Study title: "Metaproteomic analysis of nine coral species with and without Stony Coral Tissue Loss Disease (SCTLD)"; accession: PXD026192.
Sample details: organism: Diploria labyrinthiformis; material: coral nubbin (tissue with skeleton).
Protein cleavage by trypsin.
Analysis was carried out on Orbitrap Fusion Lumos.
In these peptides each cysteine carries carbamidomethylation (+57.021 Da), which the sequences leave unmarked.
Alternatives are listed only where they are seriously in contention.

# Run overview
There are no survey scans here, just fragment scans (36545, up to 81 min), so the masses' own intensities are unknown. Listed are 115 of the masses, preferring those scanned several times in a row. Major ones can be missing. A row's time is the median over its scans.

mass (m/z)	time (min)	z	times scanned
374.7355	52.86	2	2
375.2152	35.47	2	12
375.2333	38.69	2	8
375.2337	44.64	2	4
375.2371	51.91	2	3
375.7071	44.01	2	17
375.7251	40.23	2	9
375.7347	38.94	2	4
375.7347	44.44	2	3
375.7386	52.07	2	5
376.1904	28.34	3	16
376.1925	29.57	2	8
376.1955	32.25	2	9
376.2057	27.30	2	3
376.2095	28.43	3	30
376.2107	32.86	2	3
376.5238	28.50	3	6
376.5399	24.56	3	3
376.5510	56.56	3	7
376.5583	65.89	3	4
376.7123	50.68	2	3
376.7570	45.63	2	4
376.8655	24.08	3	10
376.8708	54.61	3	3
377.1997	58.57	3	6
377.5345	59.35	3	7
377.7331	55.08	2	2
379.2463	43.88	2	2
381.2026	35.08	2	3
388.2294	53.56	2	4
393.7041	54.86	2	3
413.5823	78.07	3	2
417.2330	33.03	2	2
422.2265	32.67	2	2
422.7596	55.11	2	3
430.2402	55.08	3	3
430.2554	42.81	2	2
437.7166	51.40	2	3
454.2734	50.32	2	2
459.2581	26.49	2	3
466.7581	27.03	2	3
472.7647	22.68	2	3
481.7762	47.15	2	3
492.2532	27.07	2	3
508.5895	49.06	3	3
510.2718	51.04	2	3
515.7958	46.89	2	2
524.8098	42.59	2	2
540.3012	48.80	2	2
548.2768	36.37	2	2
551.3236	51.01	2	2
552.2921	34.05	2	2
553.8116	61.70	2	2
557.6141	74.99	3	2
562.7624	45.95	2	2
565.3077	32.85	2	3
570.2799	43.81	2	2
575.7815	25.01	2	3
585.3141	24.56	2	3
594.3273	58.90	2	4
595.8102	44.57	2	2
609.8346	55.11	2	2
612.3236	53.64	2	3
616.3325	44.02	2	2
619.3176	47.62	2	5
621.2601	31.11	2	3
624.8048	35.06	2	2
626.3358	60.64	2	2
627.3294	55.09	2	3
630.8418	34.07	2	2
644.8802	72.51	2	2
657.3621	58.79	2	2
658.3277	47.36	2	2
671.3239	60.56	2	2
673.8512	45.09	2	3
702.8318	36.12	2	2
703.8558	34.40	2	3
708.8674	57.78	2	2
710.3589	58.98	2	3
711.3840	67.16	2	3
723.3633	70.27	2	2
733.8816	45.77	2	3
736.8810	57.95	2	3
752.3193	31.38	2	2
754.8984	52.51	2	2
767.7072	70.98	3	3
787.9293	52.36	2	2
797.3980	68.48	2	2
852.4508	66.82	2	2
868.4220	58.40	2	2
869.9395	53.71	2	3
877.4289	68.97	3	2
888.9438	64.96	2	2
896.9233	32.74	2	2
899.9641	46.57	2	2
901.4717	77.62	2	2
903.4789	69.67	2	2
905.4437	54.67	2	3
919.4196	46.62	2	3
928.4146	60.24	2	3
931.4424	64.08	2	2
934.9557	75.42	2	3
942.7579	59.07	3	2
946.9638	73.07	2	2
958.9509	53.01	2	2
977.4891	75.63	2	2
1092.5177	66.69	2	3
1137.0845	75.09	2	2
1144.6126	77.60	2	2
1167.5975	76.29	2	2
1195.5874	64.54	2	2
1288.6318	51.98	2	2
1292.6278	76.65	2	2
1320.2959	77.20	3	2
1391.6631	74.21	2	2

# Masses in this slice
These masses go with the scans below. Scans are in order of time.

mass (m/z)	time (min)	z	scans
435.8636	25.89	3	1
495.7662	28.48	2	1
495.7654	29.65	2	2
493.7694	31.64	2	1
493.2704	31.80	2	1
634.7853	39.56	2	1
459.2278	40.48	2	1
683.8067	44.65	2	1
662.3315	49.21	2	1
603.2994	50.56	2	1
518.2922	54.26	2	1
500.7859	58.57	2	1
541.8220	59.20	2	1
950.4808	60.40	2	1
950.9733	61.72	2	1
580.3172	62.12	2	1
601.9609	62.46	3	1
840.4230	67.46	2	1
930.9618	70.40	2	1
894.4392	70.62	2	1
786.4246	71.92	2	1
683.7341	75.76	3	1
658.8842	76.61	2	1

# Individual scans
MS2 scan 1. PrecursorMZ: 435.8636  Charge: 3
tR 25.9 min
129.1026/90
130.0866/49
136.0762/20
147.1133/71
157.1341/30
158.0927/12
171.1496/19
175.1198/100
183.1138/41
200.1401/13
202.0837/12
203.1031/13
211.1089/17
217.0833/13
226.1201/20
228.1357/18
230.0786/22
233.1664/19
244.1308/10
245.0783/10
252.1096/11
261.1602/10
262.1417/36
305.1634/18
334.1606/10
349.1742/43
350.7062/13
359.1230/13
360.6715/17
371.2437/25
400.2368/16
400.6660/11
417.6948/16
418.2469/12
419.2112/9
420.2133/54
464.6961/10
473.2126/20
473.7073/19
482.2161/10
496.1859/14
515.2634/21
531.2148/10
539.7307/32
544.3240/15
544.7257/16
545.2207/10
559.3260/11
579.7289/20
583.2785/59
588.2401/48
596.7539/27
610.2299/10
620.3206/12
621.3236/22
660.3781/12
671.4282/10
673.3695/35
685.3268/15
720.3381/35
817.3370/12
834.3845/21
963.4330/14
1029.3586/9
Rank 1: LNDENHYASDK
Est. probability: 0.99
Competing matches: none
Annotation: y1+ 147.1133; y2+ 262.1417; y3+ 349.1742; y4+ 420.2133; y5+ 583.2785; y6+ 720.3381; y6++ 360.6715; y7+ 834.3845; y7++ 417.6948; y8+ 963.4330; y8++ 482.2161; y9++ 539.7307; y10++ 596.7539; b2+ 228.1357; y1-H2O+ 129.1026; y1-NH3+ 130.0866; y2-H2O+ 244.1308; y8-H2O++ 473.2126; y8-NH3++ 473.7073; y9-NH3++ 531.2148; y10-NH3++ 588.2401; b2-NH3+ 211.1089; a2+ 200.1401; internal ND-CO 202.0837; internal DE-CO 217.0833; internal ND 230.0786; internal DE 245.0783; internal NH 252.1096; internal NDE 359.1230; internal DENH 496.1859; Y immonium 136.0762

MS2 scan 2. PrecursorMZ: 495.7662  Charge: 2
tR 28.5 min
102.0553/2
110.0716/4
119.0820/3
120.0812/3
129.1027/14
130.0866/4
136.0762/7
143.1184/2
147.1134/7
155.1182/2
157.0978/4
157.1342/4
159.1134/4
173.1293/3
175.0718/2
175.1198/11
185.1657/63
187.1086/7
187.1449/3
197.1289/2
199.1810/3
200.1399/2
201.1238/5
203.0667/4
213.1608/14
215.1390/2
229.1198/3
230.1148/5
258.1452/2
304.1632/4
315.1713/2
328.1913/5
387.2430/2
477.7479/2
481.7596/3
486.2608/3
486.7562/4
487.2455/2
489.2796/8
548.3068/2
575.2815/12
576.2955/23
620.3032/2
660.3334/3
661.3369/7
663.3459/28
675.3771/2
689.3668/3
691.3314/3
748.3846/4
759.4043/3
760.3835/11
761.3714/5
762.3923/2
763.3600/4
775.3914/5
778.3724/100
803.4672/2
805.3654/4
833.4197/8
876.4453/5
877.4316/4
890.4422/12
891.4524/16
Rank 1: IVDSSGSIGR
Est. probability: 0.98
Competing matches: none
Annotation: y1+ 175.1198; y5+ 489.2796; y7+ 663.3459; y8+ 778.3724; b2+ 213.1608; b3+ 328.1913; a2+ 185.1657; parent-H2O++ 486.7562; internal SI-CO 173.1293; internal SS 175.0718; internal SI 201.1238; internal DS 203.0667; internal GSI 258.1452

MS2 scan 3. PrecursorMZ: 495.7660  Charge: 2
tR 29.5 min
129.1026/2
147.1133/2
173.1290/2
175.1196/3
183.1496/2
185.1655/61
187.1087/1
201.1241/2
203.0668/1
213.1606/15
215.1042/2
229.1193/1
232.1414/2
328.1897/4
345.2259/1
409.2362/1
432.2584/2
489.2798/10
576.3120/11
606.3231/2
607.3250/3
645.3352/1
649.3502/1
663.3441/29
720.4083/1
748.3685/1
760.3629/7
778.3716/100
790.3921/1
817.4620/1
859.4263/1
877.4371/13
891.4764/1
The same precursor as scan 2. Shared peaks include that scan's b2+, b3+, y1+, y5+, y7+ and y8+.
Rank 1: IVDSSGSIGR
Est. probability: 0.99
Competing matches: none
Annotation: y1+ 175.1196; y2+ 232.1414; y3+ 345.2259; y4+ 432.2584; y5+ 489.2798; y6+ 576.3120; y7+ 663.3441; y8+ 778.3716; y9+ 877.4371; b2+ 213.1606; b3+ 328.1897; y7-H2O+ 645.3352; y8-H2O+ 760.3629; y9-H2O+ 859.4263; a2+ 185.1655; internal SI-CO 173.1290; internal VD-CO 187.1087; internal SI 201.1241; internal DS 203.0668; internal VD 215.1042

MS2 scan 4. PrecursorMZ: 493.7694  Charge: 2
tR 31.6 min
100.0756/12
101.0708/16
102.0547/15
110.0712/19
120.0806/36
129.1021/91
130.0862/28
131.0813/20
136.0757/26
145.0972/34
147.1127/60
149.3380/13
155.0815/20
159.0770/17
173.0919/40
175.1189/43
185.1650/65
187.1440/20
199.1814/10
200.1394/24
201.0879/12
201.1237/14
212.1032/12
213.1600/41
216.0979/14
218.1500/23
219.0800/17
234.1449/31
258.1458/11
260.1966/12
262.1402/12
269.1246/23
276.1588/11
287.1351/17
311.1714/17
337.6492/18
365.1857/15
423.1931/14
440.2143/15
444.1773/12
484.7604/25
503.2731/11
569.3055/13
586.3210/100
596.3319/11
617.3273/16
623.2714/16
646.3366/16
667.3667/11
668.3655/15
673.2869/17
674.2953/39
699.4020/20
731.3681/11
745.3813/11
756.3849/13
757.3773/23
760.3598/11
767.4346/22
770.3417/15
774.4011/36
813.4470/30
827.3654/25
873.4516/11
Rank 1: ATNLPNVEK as its M+1 isotope
Est. probability: 0.99
Competing matches: none
Annotation: y1+ 147.1127; y2+ 276.1588; y5+ 586.3210; y6+ 699.4020; y7+ 813.4470; b2+ 173.0919; b3+ 287.1351; y1-H2O+ 129.1021; y1-NH3+ 130.0862; y2-H2O+ 258.1458; b2-H2O+ 155.0815; b3-H2O+ 269.1246; a2+ 145.0972; parent-NH3++ 484.7604; internal PNV 311.1714; internal PNVE 440.2143; E immonium 102.0547

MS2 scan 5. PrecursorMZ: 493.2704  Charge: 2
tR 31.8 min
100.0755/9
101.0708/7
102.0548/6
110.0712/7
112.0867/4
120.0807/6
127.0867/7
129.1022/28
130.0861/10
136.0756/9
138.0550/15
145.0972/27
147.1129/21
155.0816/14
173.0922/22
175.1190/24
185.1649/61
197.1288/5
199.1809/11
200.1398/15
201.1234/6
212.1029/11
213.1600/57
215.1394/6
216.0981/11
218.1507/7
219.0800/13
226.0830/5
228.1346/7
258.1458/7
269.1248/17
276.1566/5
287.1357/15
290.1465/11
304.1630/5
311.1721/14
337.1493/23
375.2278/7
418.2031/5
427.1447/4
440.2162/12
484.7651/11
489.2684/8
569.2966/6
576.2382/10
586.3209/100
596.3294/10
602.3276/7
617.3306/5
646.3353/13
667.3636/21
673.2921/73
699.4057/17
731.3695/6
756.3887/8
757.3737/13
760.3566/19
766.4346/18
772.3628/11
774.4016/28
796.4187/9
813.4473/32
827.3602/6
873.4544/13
Rank 1: ATNLPNVEK
Est. probability: 0.99
Competing matches: none
Annotation: y1+ 147.1129; y2+ 276.1566; y3+ 375.2278; y4+ 489.2684; y5+ 586.3209; y6+ 699.4057; y7+ 813.4473; b2+ 173.0922; b3+ 287.1357; y1-H2O+ 129.1022; y1-NH3+ 130.0861; y2-H2O+ 258.1458; y5-NH3+ 569.2966; y7-NH3+ 796.4187; b2-H2O+ 155.0816; b3-H2O+ 269.1248; a2+ 145.0972; internal PNV 311.1721; internal PNVE 440.2162; E immonium 102.0548

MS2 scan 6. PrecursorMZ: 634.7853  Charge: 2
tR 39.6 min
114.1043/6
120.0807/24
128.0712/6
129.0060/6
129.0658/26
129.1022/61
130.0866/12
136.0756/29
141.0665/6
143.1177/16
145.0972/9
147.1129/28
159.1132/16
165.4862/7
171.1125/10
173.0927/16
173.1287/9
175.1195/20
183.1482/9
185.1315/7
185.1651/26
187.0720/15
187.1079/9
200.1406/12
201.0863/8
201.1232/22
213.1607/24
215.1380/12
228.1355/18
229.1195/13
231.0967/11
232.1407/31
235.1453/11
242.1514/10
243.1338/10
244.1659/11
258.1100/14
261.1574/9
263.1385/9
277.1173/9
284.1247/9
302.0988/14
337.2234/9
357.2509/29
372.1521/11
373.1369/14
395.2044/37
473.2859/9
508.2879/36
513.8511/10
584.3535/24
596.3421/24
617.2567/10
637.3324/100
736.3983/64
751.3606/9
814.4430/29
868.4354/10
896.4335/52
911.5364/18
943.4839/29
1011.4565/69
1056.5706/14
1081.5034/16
Rank 1: AGEDCVELYGR
Est. probability: 0.99
Competing matches: none
Annotation: y1+ 175.1195; y2+ 232.1407; y3+ 395.2044; y4+ 508.2879; y5+ 637.3324; y6+ 736.3983; y7+ 896.4335; y8+ 1011.4565; b2+ 129.0658; b3+ 258.1100; b4+ 373.1369; internal GED 302.0988; Y immonium 136.0756

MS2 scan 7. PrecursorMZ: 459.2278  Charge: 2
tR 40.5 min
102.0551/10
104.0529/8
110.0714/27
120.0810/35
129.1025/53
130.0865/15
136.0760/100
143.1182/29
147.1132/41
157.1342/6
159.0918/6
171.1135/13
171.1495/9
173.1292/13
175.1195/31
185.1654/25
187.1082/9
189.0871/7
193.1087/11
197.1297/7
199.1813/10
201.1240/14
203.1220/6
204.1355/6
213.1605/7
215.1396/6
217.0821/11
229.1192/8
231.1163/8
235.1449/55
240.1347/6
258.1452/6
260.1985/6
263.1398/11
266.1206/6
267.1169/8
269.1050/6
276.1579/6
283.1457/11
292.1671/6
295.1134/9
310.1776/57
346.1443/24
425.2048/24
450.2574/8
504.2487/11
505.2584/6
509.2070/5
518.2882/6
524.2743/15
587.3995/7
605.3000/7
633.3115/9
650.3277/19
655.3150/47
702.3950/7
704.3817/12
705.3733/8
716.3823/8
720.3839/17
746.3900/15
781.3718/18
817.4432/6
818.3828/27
Rank 1: VYMVDYK
Est. probability: 0.95
Competing matches: none
Annotation: y1+ 147.1132; y2+ 310.1776; y3+ 425.2048; y4+ 524.2743; y5+ 655.3150; y6+ 818.3828; b2+ 263.1398; y1-H2O+ 129.1025; y1-NH3+ 130.0865; y2-H2O+ 292.1671; a2+ 235.1449; internal MVD 346.1443; internal YMVD 509.2070; M immonium 104.0529; Y immonium 136.0760

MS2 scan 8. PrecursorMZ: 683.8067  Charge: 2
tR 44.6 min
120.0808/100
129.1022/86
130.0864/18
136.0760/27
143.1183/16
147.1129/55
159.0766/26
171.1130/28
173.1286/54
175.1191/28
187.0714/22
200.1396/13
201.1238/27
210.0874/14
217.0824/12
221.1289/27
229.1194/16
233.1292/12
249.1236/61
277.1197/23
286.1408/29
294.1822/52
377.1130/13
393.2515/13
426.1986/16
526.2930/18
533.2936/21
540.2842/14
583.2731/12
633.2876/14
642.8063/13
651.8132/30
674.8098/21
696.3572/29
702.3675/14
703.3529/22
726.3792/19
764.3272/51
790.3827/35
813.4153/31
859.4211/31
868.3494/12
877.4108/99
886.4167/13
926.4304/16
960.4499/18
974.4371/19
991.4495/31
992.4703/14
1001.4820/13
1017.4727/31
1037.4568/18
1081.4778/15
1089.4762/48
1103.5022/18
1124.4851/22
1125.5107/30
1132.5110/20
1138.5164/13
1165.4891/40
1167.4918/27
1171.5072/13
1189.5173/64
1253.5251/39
Rank 1: IGDGM[Oxidation]SSYM[Oxidation]VFK
Est. probability: 0.99
Competing matches: none
Annotation: y1+ 147.1129; y2+ 294.1822; y3+ 393.2515; y4+ 540.2842; y5+ 703.3529; y6+ 790.3827; y7+ 877.4108; y9+ 1081.4778; y11+ 1253.5251; b2+ 171.1130; b3+ 286.1408; y1-H2O+ 129.1022; y1-NH3+ 130.0864; y6-CH4SO+ 726.3792; y7-CH4SO+ 813.4153; y8-CH4SO+ 960.4499; y9-CH4SO+ 1017.4727; y11-CH4SO+ 1189.5173; b5-CH4SO+ 426.1986; a2+ 143.1183; parent-H2O++ 674.8098; internal GDGM[Oxidation] 377.1130; F immonium 120.0808; Y immonium 136.0760

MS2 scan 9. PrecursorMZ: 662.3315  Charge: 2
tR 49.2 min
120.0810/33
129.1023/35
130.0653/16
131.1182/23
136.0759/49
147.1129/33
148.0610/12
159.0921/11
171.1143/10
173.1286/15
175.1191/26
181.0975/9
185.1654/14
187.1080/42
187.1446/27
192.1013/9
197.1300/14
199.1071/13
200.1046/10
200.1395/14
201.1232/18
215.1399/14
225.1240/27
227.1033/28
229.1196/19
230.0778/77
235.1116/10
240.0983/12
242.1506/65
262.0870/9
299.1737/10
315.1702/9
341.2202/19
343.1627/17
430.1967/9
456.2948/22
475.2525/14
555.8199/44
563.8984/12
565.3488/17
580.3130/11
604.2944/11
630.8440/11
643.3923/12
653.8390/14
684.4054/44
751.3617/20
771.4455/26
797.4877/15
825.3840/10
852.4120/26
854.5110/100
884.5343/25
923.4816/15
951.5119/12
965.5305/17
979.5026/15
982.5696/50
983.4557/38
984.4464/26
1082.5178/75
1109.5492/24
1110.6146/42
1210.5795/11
Rank 1: IQVMTFEQAEK
Est. probability: 0.99
Competing matches: none
Annotation: y1+ 147.1129; y4+ 475.2525; y5+ 604.2944; y6+ 751.3617; y7+ 852.4120; y8+ 983.4557; y9+ 1082.5178; y10+ 1210.5795; b2+ 242.1506; b3+ 341.2202; y1-H2O+ 129.1023; b2-NH3+ 225.1240; F immonium 120.0810

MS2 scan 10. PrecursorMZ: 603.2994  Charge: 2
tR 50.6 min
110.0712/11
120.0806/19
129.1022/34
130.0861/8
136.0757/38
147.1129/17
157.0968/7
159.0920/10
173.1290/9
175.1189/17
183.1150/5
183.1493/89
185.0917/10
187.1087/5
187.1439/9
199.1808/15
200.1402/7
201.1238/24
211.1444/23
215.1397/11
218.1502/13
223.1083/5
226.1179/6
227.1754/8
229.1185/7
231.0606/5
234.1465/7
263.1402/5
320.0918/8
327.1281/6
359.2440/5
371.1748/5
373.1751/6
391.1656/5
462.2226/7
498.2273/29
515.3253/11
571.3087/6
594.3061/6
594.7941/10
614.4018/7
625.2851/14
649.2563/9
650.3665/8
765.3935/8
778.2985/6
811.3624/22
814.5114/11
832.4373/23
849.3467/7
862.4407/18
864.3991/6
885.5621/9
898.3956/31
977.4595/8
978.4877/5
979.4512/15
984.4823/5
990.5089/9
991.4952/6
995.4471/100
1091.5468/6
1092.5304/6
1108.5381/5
Rank 1: PLPSWYDEAK
Est. probability: 0.98
Competing matches: none
Annotation: y1+ 147.1129; y2+ 218.1502; y4+ 462.2226; y5+ 625.2851; y6+ 811.3624; y7+ 898.3956; y8+ 995.4471; y8++ 498.2273; y9+ 1108.5381; b2+ 211.1444; y1-H2O+ 129.1022; y1-NH3+ 130.0861; y2-H2O+ 200.1402; y2-NH3+ 201.1238; a2+ 183.1493; internal PS-CO 157.0968; internal PS 185.0917; internal PSW 371.1748; Y immonium 136.0757; W immonium 159.0920

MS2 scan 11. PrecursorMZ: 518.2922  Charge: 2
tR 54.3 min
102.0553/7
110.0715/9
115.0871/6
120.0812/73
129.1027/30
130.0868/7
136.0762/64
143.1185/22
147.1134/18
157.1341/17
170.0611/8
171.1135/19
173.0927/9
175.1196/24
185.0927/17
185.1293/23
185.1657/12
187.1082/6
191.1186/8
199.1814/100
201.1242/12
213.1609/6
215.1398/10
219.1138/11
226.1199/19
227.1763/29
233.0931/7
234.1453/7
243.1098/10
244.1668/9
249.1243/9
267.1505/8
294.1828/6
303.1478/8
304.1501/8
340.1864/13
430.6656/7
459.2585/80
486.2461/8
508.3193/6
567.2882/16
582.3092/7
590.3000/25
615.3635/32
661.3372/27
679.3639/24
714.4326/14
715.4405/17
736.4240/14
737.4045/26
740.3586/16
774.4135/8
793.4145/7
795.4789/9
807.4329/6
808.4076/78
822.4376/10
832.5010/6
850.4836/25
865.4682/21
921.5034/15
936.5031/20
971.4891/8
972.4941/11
Rank 1: LIFAMPQSK as its M+1 isotope
Est. probability: 0.99
Competing matches: none
Annotation: y1+ 147.1134; y2+ 234.1453; y4+ 459.2585; y5+ 590.3000; y6+ 661.3372; y7+ 808.4076; b2+ 227.1763; y1-H2O+ 129.1027; y1-NH3+ 130.0868; a2+ 199.1814; F immonium 120.0812

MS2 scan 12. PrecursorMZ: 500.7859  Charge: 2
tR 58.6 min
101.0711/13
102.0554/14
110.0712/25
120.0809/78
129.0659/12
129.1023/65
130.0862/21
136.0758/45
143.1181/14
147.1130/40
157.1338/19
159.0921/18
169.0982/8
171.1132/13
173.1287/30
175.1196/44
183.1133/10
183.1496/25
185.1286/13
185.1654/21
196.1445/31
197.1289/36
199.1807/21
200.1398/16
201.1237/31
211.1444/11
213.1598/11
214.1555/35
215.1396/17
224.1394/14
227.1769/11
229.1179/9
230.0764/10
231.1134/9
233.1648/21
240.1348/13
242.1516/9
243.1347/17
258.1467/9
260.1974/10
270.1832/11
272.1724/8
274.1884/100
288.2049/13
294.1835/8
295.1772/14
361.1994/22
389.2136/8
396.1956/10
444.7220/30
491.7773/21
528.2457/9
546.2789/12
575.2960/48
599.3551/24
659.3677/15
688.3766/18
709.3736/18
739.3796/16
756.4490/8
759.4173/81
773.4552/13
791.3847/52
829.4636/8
Rank 1: QLAIWDVR
Est. probability: 0.99
Competing matches: none
Annotation: y1+ 175.1196; y2+ 274.1884; y3+ 389.2136; y4+ 575.2960; y5+ 688.3766; y6+ 759.4173; b2+ 242.1516; b2-H2O+ 224.1394; b3-H2O+ 295.1772; b6-H2O+ 709.3736; a1+ 101.0711; a2+ 214.1555; parent-H2O++ 491.7773; W immonium 159.0921

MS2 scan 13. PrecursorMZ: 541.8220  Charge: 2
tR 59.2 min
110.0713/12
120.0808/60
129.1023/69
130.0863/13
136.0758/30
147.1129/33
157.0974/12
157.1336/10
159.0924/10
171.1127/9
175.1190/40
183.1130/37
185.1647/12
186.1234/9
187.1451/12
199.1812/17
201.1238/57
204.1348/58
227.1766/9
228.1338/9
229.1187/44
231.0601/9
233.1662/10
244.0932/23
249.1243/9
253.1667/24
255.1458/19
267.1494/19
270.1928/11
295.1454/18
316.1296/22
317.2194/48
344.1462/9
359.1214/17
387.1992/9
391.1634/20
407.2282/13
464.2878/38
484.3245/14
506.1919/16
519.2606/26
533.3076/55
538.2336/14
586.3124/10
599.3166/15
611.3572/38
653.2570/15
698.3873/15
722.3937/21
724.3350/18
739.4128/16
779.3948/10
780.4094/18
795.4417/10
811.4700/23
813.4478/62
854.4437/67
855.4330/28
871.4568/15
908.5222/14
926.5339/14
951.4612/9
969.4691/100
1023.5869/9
Rank 1: RLAEEVLPR
Est. probability: 0.98
Competing matches: none
Annotation: y1+ 175.1190; y4+ 484.3245; y7+ 813.4478; y7++ 407.2282; y8+ 926.5339; b2+ 270.1928; b5+ 599.3166; b6+ 698.3873; b7+ 811.4700; b8+ 908.5222; y2-NH3+ 255.1458; y7-H2O+ 795.4417; b2-NH3+ 253.1667; parent-NH3++ 533.3076

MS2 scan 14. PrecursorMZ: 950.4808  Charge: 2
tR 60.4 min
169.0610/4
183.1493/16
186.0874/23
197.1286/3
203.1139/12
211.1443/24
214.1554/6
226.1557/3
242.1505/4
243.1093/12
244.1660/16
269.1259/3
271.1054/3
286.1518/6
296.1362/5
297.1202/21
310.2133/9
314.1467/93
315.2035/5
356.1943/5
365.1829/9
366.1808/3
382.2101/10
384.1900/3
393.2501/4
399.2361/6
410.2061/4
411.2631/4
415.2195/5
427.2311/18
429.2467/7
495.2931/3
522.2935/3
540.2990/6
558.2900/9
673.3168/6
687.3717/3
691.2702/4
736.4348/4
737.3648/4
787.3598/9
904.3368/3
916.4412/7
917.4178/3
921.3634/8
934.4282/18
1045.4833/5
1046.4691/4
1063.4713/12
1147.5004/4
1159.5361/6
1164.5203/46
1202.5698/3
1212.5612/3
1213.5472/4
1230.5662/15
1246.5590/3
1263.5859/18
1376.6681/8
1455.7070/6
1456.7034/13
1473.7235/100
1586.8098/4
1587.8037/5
Rank 1: ANQLPLVTEFNDENAPK
Est. probability: 0.99
Competing matches: none
Annotation: y2+ 244.1660; y3+ 315.2035; y4+ 429.2467; y5+ 558.2900; y6+ 673.3168; y7+ 787.3598; y8+ 934.4282; y9+ 1063.4713; y10+ 1164.5203; y11+ 1263.5859; y12+ 1376.6681; y13+ 1473.7235; y13++ 737.3648; y14+ 1586.8098; b2+ 186.0874; b3+ 314.1467; b4+ 427.2311; b7+ 736.4348; y2-H2O+ 226.1557; y10-NH3+ 1147.5004; y11-NH3+ 1246.5590; y13-H2O+ 1455.7070; y13-NH3+ 1456.7034; b2-NH3+ 169.0610; b3-H2O+ 296.1362; b3-NH3+ 297.1202; b4-NH3+ 410.2061; a3+ 286.1518; a4+ 399.2361; internal LP-CO 183.1493; internal LP 211.1443; internal QL-CO 214.1554; internal QL 242.1505; internal NQ 243.1093; internal PLV 310.2133; internal NQL 356.1943; internal PLVT 411.2631; internal PLVTEF 687.3717; y14+ iso1 1587.8037

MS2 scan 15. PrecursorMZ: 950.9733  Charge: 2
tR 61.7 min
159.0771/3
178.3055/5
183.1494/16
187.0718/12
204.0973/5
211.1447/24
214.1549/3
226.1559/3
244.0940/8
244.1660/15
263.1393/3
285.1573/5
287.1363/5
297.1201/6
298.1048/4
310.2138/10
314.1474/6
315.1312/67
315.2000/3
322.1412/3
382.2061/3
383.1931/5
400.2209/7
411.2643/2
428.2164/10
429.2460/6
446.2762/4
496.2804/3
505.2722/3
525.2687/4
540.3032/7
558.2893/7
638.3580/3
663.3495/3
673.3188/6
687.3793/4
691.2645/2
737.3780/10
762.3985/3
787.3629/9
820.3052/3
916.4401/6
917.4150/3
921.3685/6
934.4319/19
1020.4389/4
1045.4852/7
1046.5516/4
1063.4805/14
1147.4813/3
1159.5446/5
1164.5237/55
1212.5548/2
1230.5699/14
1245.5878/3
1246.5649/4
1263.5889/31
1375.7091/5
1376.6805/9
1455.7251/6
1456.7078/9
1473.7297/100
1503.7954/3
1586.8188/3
Relative to scan 14, this peptide measures about 0.98 Da heavier. Shared peaks include scan 14's y8+, y9+, y10+, y11+, y12+, y13+, y13++ and y14+. Shifted by that mass: that scan's b2+ to 187.0718, b3+ to 315.1312, b4+ to 428.2164.
Rank 1: AN[Deamidated]QLPLVTEFNDENAPK
Est. probability: 0.95
Competing matches: none
Annotation: y2+ 244.1660; y3+ 315.2000; y4+ 429.2460; y5+ 558.2893; y6+ 673.3188; y7+ 787.3629; y8+ 934.4319; y9+ 1063.4805; y10+ 1164.5237; y11+ 1263.5889; y12+ 1376.6805; y13+ 1473.7297; y13++ 737.3780; y14+ 1586.8188; b2+ 187.0718; b3+ 315.1312; b4+ 428.2164; b5+ 525.2687; b6+ 638.3580; y2-H2O+ 226.1559; y8-NH3+ 917.4150; y10-NH3+ 1147.4813; y11-H2O+ 1245.5878; y11-NH3+ 1246.5649; y13-H2O+ 1455.7251; y13-NH3+ 1456.7078; b3-H2O+ 297.1201; b3-NH3+ 298.1048; a2+ 159.0771; a3+ 287.1363; a4+ 400.2209; internal LP-CO 183.1494; internal LP 211.1447; internal N[Deamidated]Q 244.0940; internal PLV 310.2138; internal PLVT 411.2643; internal PLVTE 540.3032; internal PLVTEF 687.3793

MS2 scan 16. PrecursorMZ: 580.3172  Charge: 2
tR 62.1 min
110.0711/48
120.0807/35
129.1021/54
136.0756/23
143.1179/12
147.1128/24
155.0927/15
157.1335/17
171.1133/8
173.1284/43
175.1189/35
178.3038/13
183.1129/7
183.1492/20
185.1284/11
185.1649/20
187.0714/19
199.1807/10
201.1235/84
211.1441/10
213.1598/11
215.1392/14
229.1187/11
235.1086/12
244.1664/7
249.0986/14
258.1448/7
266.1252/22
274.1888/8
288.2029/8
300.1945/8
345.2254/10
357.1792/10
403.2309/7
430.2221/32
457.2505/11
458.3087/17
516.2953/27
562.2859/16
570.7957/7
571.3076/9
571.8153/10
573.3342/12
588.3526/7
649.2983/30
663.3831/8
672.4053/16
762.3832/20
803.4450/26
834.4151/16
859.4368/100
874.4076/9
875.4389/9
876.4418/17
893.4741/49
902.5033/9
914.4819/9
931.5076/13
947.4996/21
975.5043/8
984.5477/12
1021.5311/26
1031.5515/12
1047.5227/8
Rank 1: DLQMVN[Deamidated]IGLR
Est. probability: 0.99
Competing matches: none
Annotation: y1+ 175.1189; y2+ 288.2029; y3+ 345.2254; y4+ 458.3087; y5+ 573.3342; y6+ 672.4053; y7+ 803.4450; y8+ 931.5076; b2+ 229.1187; b3+ 357.1792; y8-NH3+ 914.4819; a2+ 201.1235; parent-H2O++ 571.3076

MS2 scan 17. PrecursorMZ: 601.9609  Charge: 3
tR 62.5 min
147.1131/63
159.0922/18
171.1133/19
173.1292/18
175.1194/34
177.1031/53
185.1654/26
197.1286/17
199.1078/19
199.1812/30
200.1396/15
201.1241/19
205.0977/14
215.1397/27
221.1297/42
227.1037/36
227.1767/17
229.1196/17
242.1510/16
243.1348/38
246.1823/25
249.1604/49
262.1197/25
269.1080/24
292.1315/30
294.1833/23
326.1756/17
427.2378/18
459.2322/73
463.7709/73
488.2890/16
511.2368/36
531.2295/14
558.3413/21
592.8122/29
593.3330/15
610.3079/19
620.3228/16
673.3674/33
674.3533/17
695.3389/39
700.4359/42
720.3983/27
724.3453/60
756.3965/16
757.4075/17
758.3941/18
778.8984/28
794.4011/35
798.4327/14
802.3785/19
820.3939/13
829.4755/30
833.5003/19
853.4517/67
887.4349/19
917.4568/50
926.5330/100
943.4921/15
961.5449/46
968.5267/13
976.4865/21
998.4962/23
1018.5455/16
Rank 1: HMLEVNYPM[Oxidation]DNGIVR
Est. probability: 0.99
Competing matches: none
Annotation: y1+ 175.1194; y5+ 558.3413; y6+ 673.3674; y7+ 820.3939; y8+ 917.4568; y8++ 459.2322; b2+ 269.1080; b4+ 511.2368; b5+ 610.3079; b6+ 724.3453

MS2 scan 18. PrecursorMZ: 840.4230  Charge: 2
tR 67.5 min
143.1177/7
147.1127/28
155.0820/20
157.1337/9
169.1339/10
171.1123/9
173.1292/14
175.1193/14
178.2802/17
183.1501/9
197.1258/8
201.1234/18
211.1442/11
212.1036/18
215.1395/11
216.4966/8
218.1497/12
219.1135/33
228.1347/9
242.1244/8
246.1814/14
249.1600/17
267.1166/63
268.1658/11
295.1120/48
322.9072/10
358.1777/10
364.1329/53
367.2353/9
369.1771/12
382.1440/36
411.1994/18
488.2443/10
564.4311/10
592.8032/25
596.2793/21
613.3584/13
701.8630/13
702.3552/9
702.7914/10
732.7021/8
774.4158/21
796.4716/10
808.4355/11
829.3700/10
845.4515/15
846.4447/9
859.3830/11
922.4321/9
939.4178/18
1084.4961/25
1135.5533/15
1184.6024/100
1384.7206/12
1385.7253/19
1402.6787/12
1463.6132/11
Rank 1: YMSLPNQAWDNIVK as its M+1 isotope
Est. probability: 0.99
Competing matches: none
Annotation: y1+ 147.1127; y2+ 246.1814; y6+ 774.4158; y7+ 845.4515; y10+ 1184.6024; y10++ 592.8032; y12+ 1384.7206; b2+ 295.1120; b3+ 382.1440; b3-H2O+ 364.1329; a2+ 267.1166; internal SL-CO 173.1292; internal LP-CO 183.1501; internal SL 201.1234; internal LP 211.1442; internal PN 212.1036; internal NI 228.1347; internal PNQA 411.1994; y12+ iso1 1385.7253

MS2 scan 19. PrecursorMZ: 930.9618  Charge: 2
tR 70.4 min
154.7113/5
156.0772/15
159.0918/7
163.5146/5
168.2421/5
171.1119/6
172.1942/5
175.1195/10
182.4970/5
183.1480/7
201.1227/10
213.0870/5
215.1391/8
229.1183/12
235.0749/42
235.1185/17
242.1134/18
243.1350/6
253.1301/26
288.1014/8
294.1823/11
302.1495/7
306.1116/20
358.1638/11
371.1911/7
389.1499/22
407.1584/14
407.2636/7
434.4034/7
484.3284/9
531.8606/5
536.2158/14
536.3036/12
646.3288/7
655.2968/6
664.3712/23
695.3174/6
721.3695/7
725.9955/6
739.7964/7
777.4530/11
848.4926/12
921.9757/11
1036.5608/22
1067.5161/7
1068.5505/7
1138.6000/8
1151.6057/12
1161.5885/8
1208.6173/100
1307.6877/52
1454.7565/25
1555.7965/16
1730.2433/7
Rank 1: MSSTFVGN[Deamidated]STAIQELFK
Est. probability: 0.99
Competing matches: none
Annotation: y2+ 294.1823; y3+ 407.2636; y4+ 536.3036; y5+ 664.3712; y6+ 777.4530; y7+ 848.4926; y9+ 1036.5608; y10+ 1151.6057; y11+ 1208.6173; y12+ 1307.6877; y13+ 1454.7565; y14+ 1555.7965; b3+ 306.1116; b4+ 407.1584; b3-H2O+ 288.1014; b4-H2O+ 389.1499; b5-H2O+ 536.2158; internal EL-CO 215.1391; internal EL 243.1350; internal IQE 371.1911

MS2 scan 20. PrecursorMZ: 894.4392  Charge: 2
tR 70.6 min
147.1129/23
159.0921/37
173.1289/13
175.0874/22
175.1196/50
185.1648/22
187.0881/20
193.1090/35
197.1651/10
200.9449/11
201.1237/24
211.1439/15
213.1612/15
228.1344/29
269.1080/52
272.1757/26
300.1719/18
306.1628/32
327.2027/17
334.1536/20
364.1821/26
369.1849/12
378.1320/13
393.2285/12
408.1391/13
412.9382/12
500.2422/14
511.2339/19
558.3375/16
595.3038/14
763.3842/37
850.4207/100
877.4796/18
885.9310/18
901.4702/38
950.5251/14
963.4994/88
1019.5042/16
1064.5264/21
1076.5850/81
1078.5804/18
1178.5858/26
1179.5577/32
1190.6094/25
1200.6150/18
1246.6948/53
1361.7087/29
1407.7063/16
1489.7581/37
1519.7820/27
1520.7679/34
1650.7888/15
Relative to scan 17, this peptide measures about 16.00 Da lighter. The peaks in common include that scan's b2+, b4+, y1+ and y5+. Shifted by that mass: that scan's y8+ to 901.4702.
Rank 1: HMLEVNYPMDNGIVR
Est. probability: 0.99
Competing matches: none
Annotation: y1+ 175.1196; y5+ 558.3375; y8+ 901.4702; y9+ 1064.5264; y10+ 1178.5858; y13+ 1519.7820; y14+ 1650.7888; b2+ 269.1080; b4+ 511.2339; b3-H2O+ 364.1821; parent-NH3++ 885.9310

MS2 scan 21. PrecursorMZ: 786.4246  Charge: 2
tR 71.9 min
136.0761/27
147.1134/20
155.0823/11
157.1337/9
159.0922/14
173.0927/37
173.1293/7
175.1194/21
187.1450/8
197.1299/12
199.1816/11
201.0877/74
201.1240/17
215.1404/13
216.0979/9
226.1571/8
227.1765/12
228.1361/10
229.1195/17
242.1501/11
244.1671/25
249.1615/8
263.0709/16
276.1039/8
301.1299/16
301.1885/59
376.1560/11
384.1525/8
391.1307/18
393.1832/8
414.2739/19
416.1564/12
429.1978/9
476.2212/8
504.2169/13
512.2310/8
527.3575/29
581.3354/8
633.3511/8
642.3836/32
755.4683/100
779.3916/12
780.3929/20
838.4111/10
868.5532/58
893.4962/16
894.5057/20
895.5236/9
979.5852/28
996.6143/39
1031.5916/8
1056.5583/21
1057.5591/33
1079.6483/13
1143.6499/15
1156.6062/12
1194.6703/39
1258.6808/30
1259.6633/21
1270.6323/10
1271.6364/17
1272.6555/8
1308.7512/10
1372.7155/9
Rank 1: SEIDMQILDLLGPK
Est. probability: 0.98
Competing matches: none
Annotation: y1+ 147.1134; y2+ 244.1671; y3+ 301.1885; y4+ 414.2739; y5+ 527.3575; y6+ 642.3836; y7+ 755.4683; y8+ 868.5532; y9+ 996.6143; y2-H2O+ 226.1571; y9-NH3+ 979.5852

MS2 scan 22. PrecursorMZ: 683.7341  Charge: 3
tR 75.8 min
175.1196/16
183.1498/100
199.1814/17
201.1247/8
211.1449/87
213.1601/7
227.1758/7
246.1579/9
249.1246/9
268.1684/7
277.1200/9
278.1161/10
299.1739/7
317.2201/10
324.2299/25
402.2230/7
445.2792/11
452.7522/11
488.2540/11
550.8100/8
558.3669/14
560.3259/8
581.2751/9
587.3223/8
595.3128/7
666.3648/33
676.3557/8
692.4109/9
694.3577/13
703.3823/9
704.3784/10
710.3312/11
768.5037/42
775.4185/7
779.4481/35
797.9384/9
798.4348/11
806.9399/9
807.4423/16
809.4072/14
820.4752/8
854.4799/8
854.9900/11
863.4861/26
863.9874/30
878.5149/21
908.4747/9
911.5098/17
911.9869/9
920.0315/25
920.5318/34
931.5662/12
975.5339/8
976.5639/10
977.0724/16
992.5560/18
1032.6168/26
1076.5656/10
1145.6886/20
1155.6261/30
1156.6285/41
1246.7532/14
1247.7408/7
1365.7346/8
Rank 1: PLILGGDHTITYPILQGIK
Est. probability: 0.99
Competing matches: none
Annotation: y3+ 317.2201; y4+ 445.2792; y5+ 558.3669; y7+ 768.5037; y8+ 931.5662; y9+ 1032.6168; y10+ 1145.6886; y11+ 1246.7532; y12++ 692.4109; y15++ 806.9399; y16++ 863.4861; y17++ 920.0315; y18++ 976.5639; b2+ 211.1449; b3+ 324.2299; b8++ 402.2230; b9++ 452.7522; y15-H2O++ 797.9384; y15-NH3++ 798.4348; y16-H2O++ 854.4799; y17-NH3++ 911.5098; b11-H2O++ 550.8100; a2+ 183.1498; internal LI-CO 199.1814; internal LI 227.1758; internal LQG 299.1739; y15++ iso1 807.4423; y16++ iso1 863.9874; y17++ iso1 920.5318; y18++ iso1 977.0724

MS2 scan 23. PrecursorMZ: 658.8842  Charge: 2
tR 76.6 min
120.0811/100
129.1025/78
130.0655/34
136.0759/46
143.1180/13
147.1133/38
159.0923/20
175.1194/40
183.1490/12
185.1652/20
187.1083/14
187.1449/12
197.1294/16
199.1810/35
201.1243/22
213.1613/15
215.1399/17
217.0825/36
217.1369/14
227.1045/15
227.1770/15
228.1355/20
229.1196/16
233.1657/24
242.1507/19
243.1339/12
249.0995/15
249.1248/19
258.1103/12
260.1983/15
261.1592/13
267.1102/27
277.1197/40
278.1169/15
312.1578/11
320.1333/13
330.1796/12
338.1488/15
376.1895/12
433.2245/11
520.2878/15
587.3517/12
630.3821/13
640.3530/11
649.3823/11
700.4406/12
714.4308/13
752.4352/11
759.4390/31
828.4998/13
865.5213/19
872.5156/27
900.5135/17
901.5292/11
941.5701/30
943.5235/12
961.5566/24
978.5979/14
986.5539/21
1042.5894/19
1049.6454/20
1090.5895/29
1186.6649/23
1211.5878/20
Rank 1: FEVLQLLDIAR
Est. probability: 0.99
Competing matches: none
Annotation: y1+ 175.1194; y5+ 587.3517; y6+ 700.4406; y7+ 828.4998; y8+ 941.5701; b2+ 277.1197; b3+ 376.1895; a2+ 249.1248; F immonium 120.0811

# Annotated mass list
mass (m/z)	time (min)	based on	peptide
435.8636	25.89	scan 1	LNDENHYASDK
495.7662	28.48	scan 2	IVDSSGSIGR
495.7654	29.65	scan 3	IVDSSGSIGR
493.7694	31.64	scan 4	ATNLPNVEK as its M+1 isotope
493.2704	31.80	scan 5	ATNLPNVEK
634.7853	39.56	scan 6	AGEDCVELYGR
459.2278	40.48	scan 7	VYMVDYK
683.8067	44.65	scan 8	IGDGM[Oxidation]SSYM[Oxidation]VFK
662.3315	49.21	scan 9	IQVMTFEQAEK
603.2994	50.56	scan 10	PLPSWYDEAK
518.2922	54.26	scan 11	LIFAMPQSK as its M+1 isotope
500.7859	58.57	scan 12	QLAIWDVR
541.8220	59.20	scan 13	RLAEEVLPR
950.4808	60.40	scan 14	ANQLPLVTEFNDENAPK
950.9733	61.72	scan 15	AN[Deamidated]QLPLVTEFNDENAPK
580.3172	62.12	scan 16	DLQMVN[Deamidated]IGLR
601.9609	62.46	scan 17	HMLEVNYPM[Oxidation]DNGIVR
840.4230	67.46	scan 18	YMSLPNQAWDNIVK as its M+1 isotope
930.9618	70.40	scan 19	MSSTFVGN[Deamidated]STAIQELFK
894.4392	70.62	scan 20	HMLEVNYPMDNGIVR
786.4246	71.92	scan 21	SEIDMQILDLLGPK
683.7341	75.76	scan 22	PLILGGDHTITYPILQGIK
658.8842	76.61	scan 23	FEVLQLLDIAR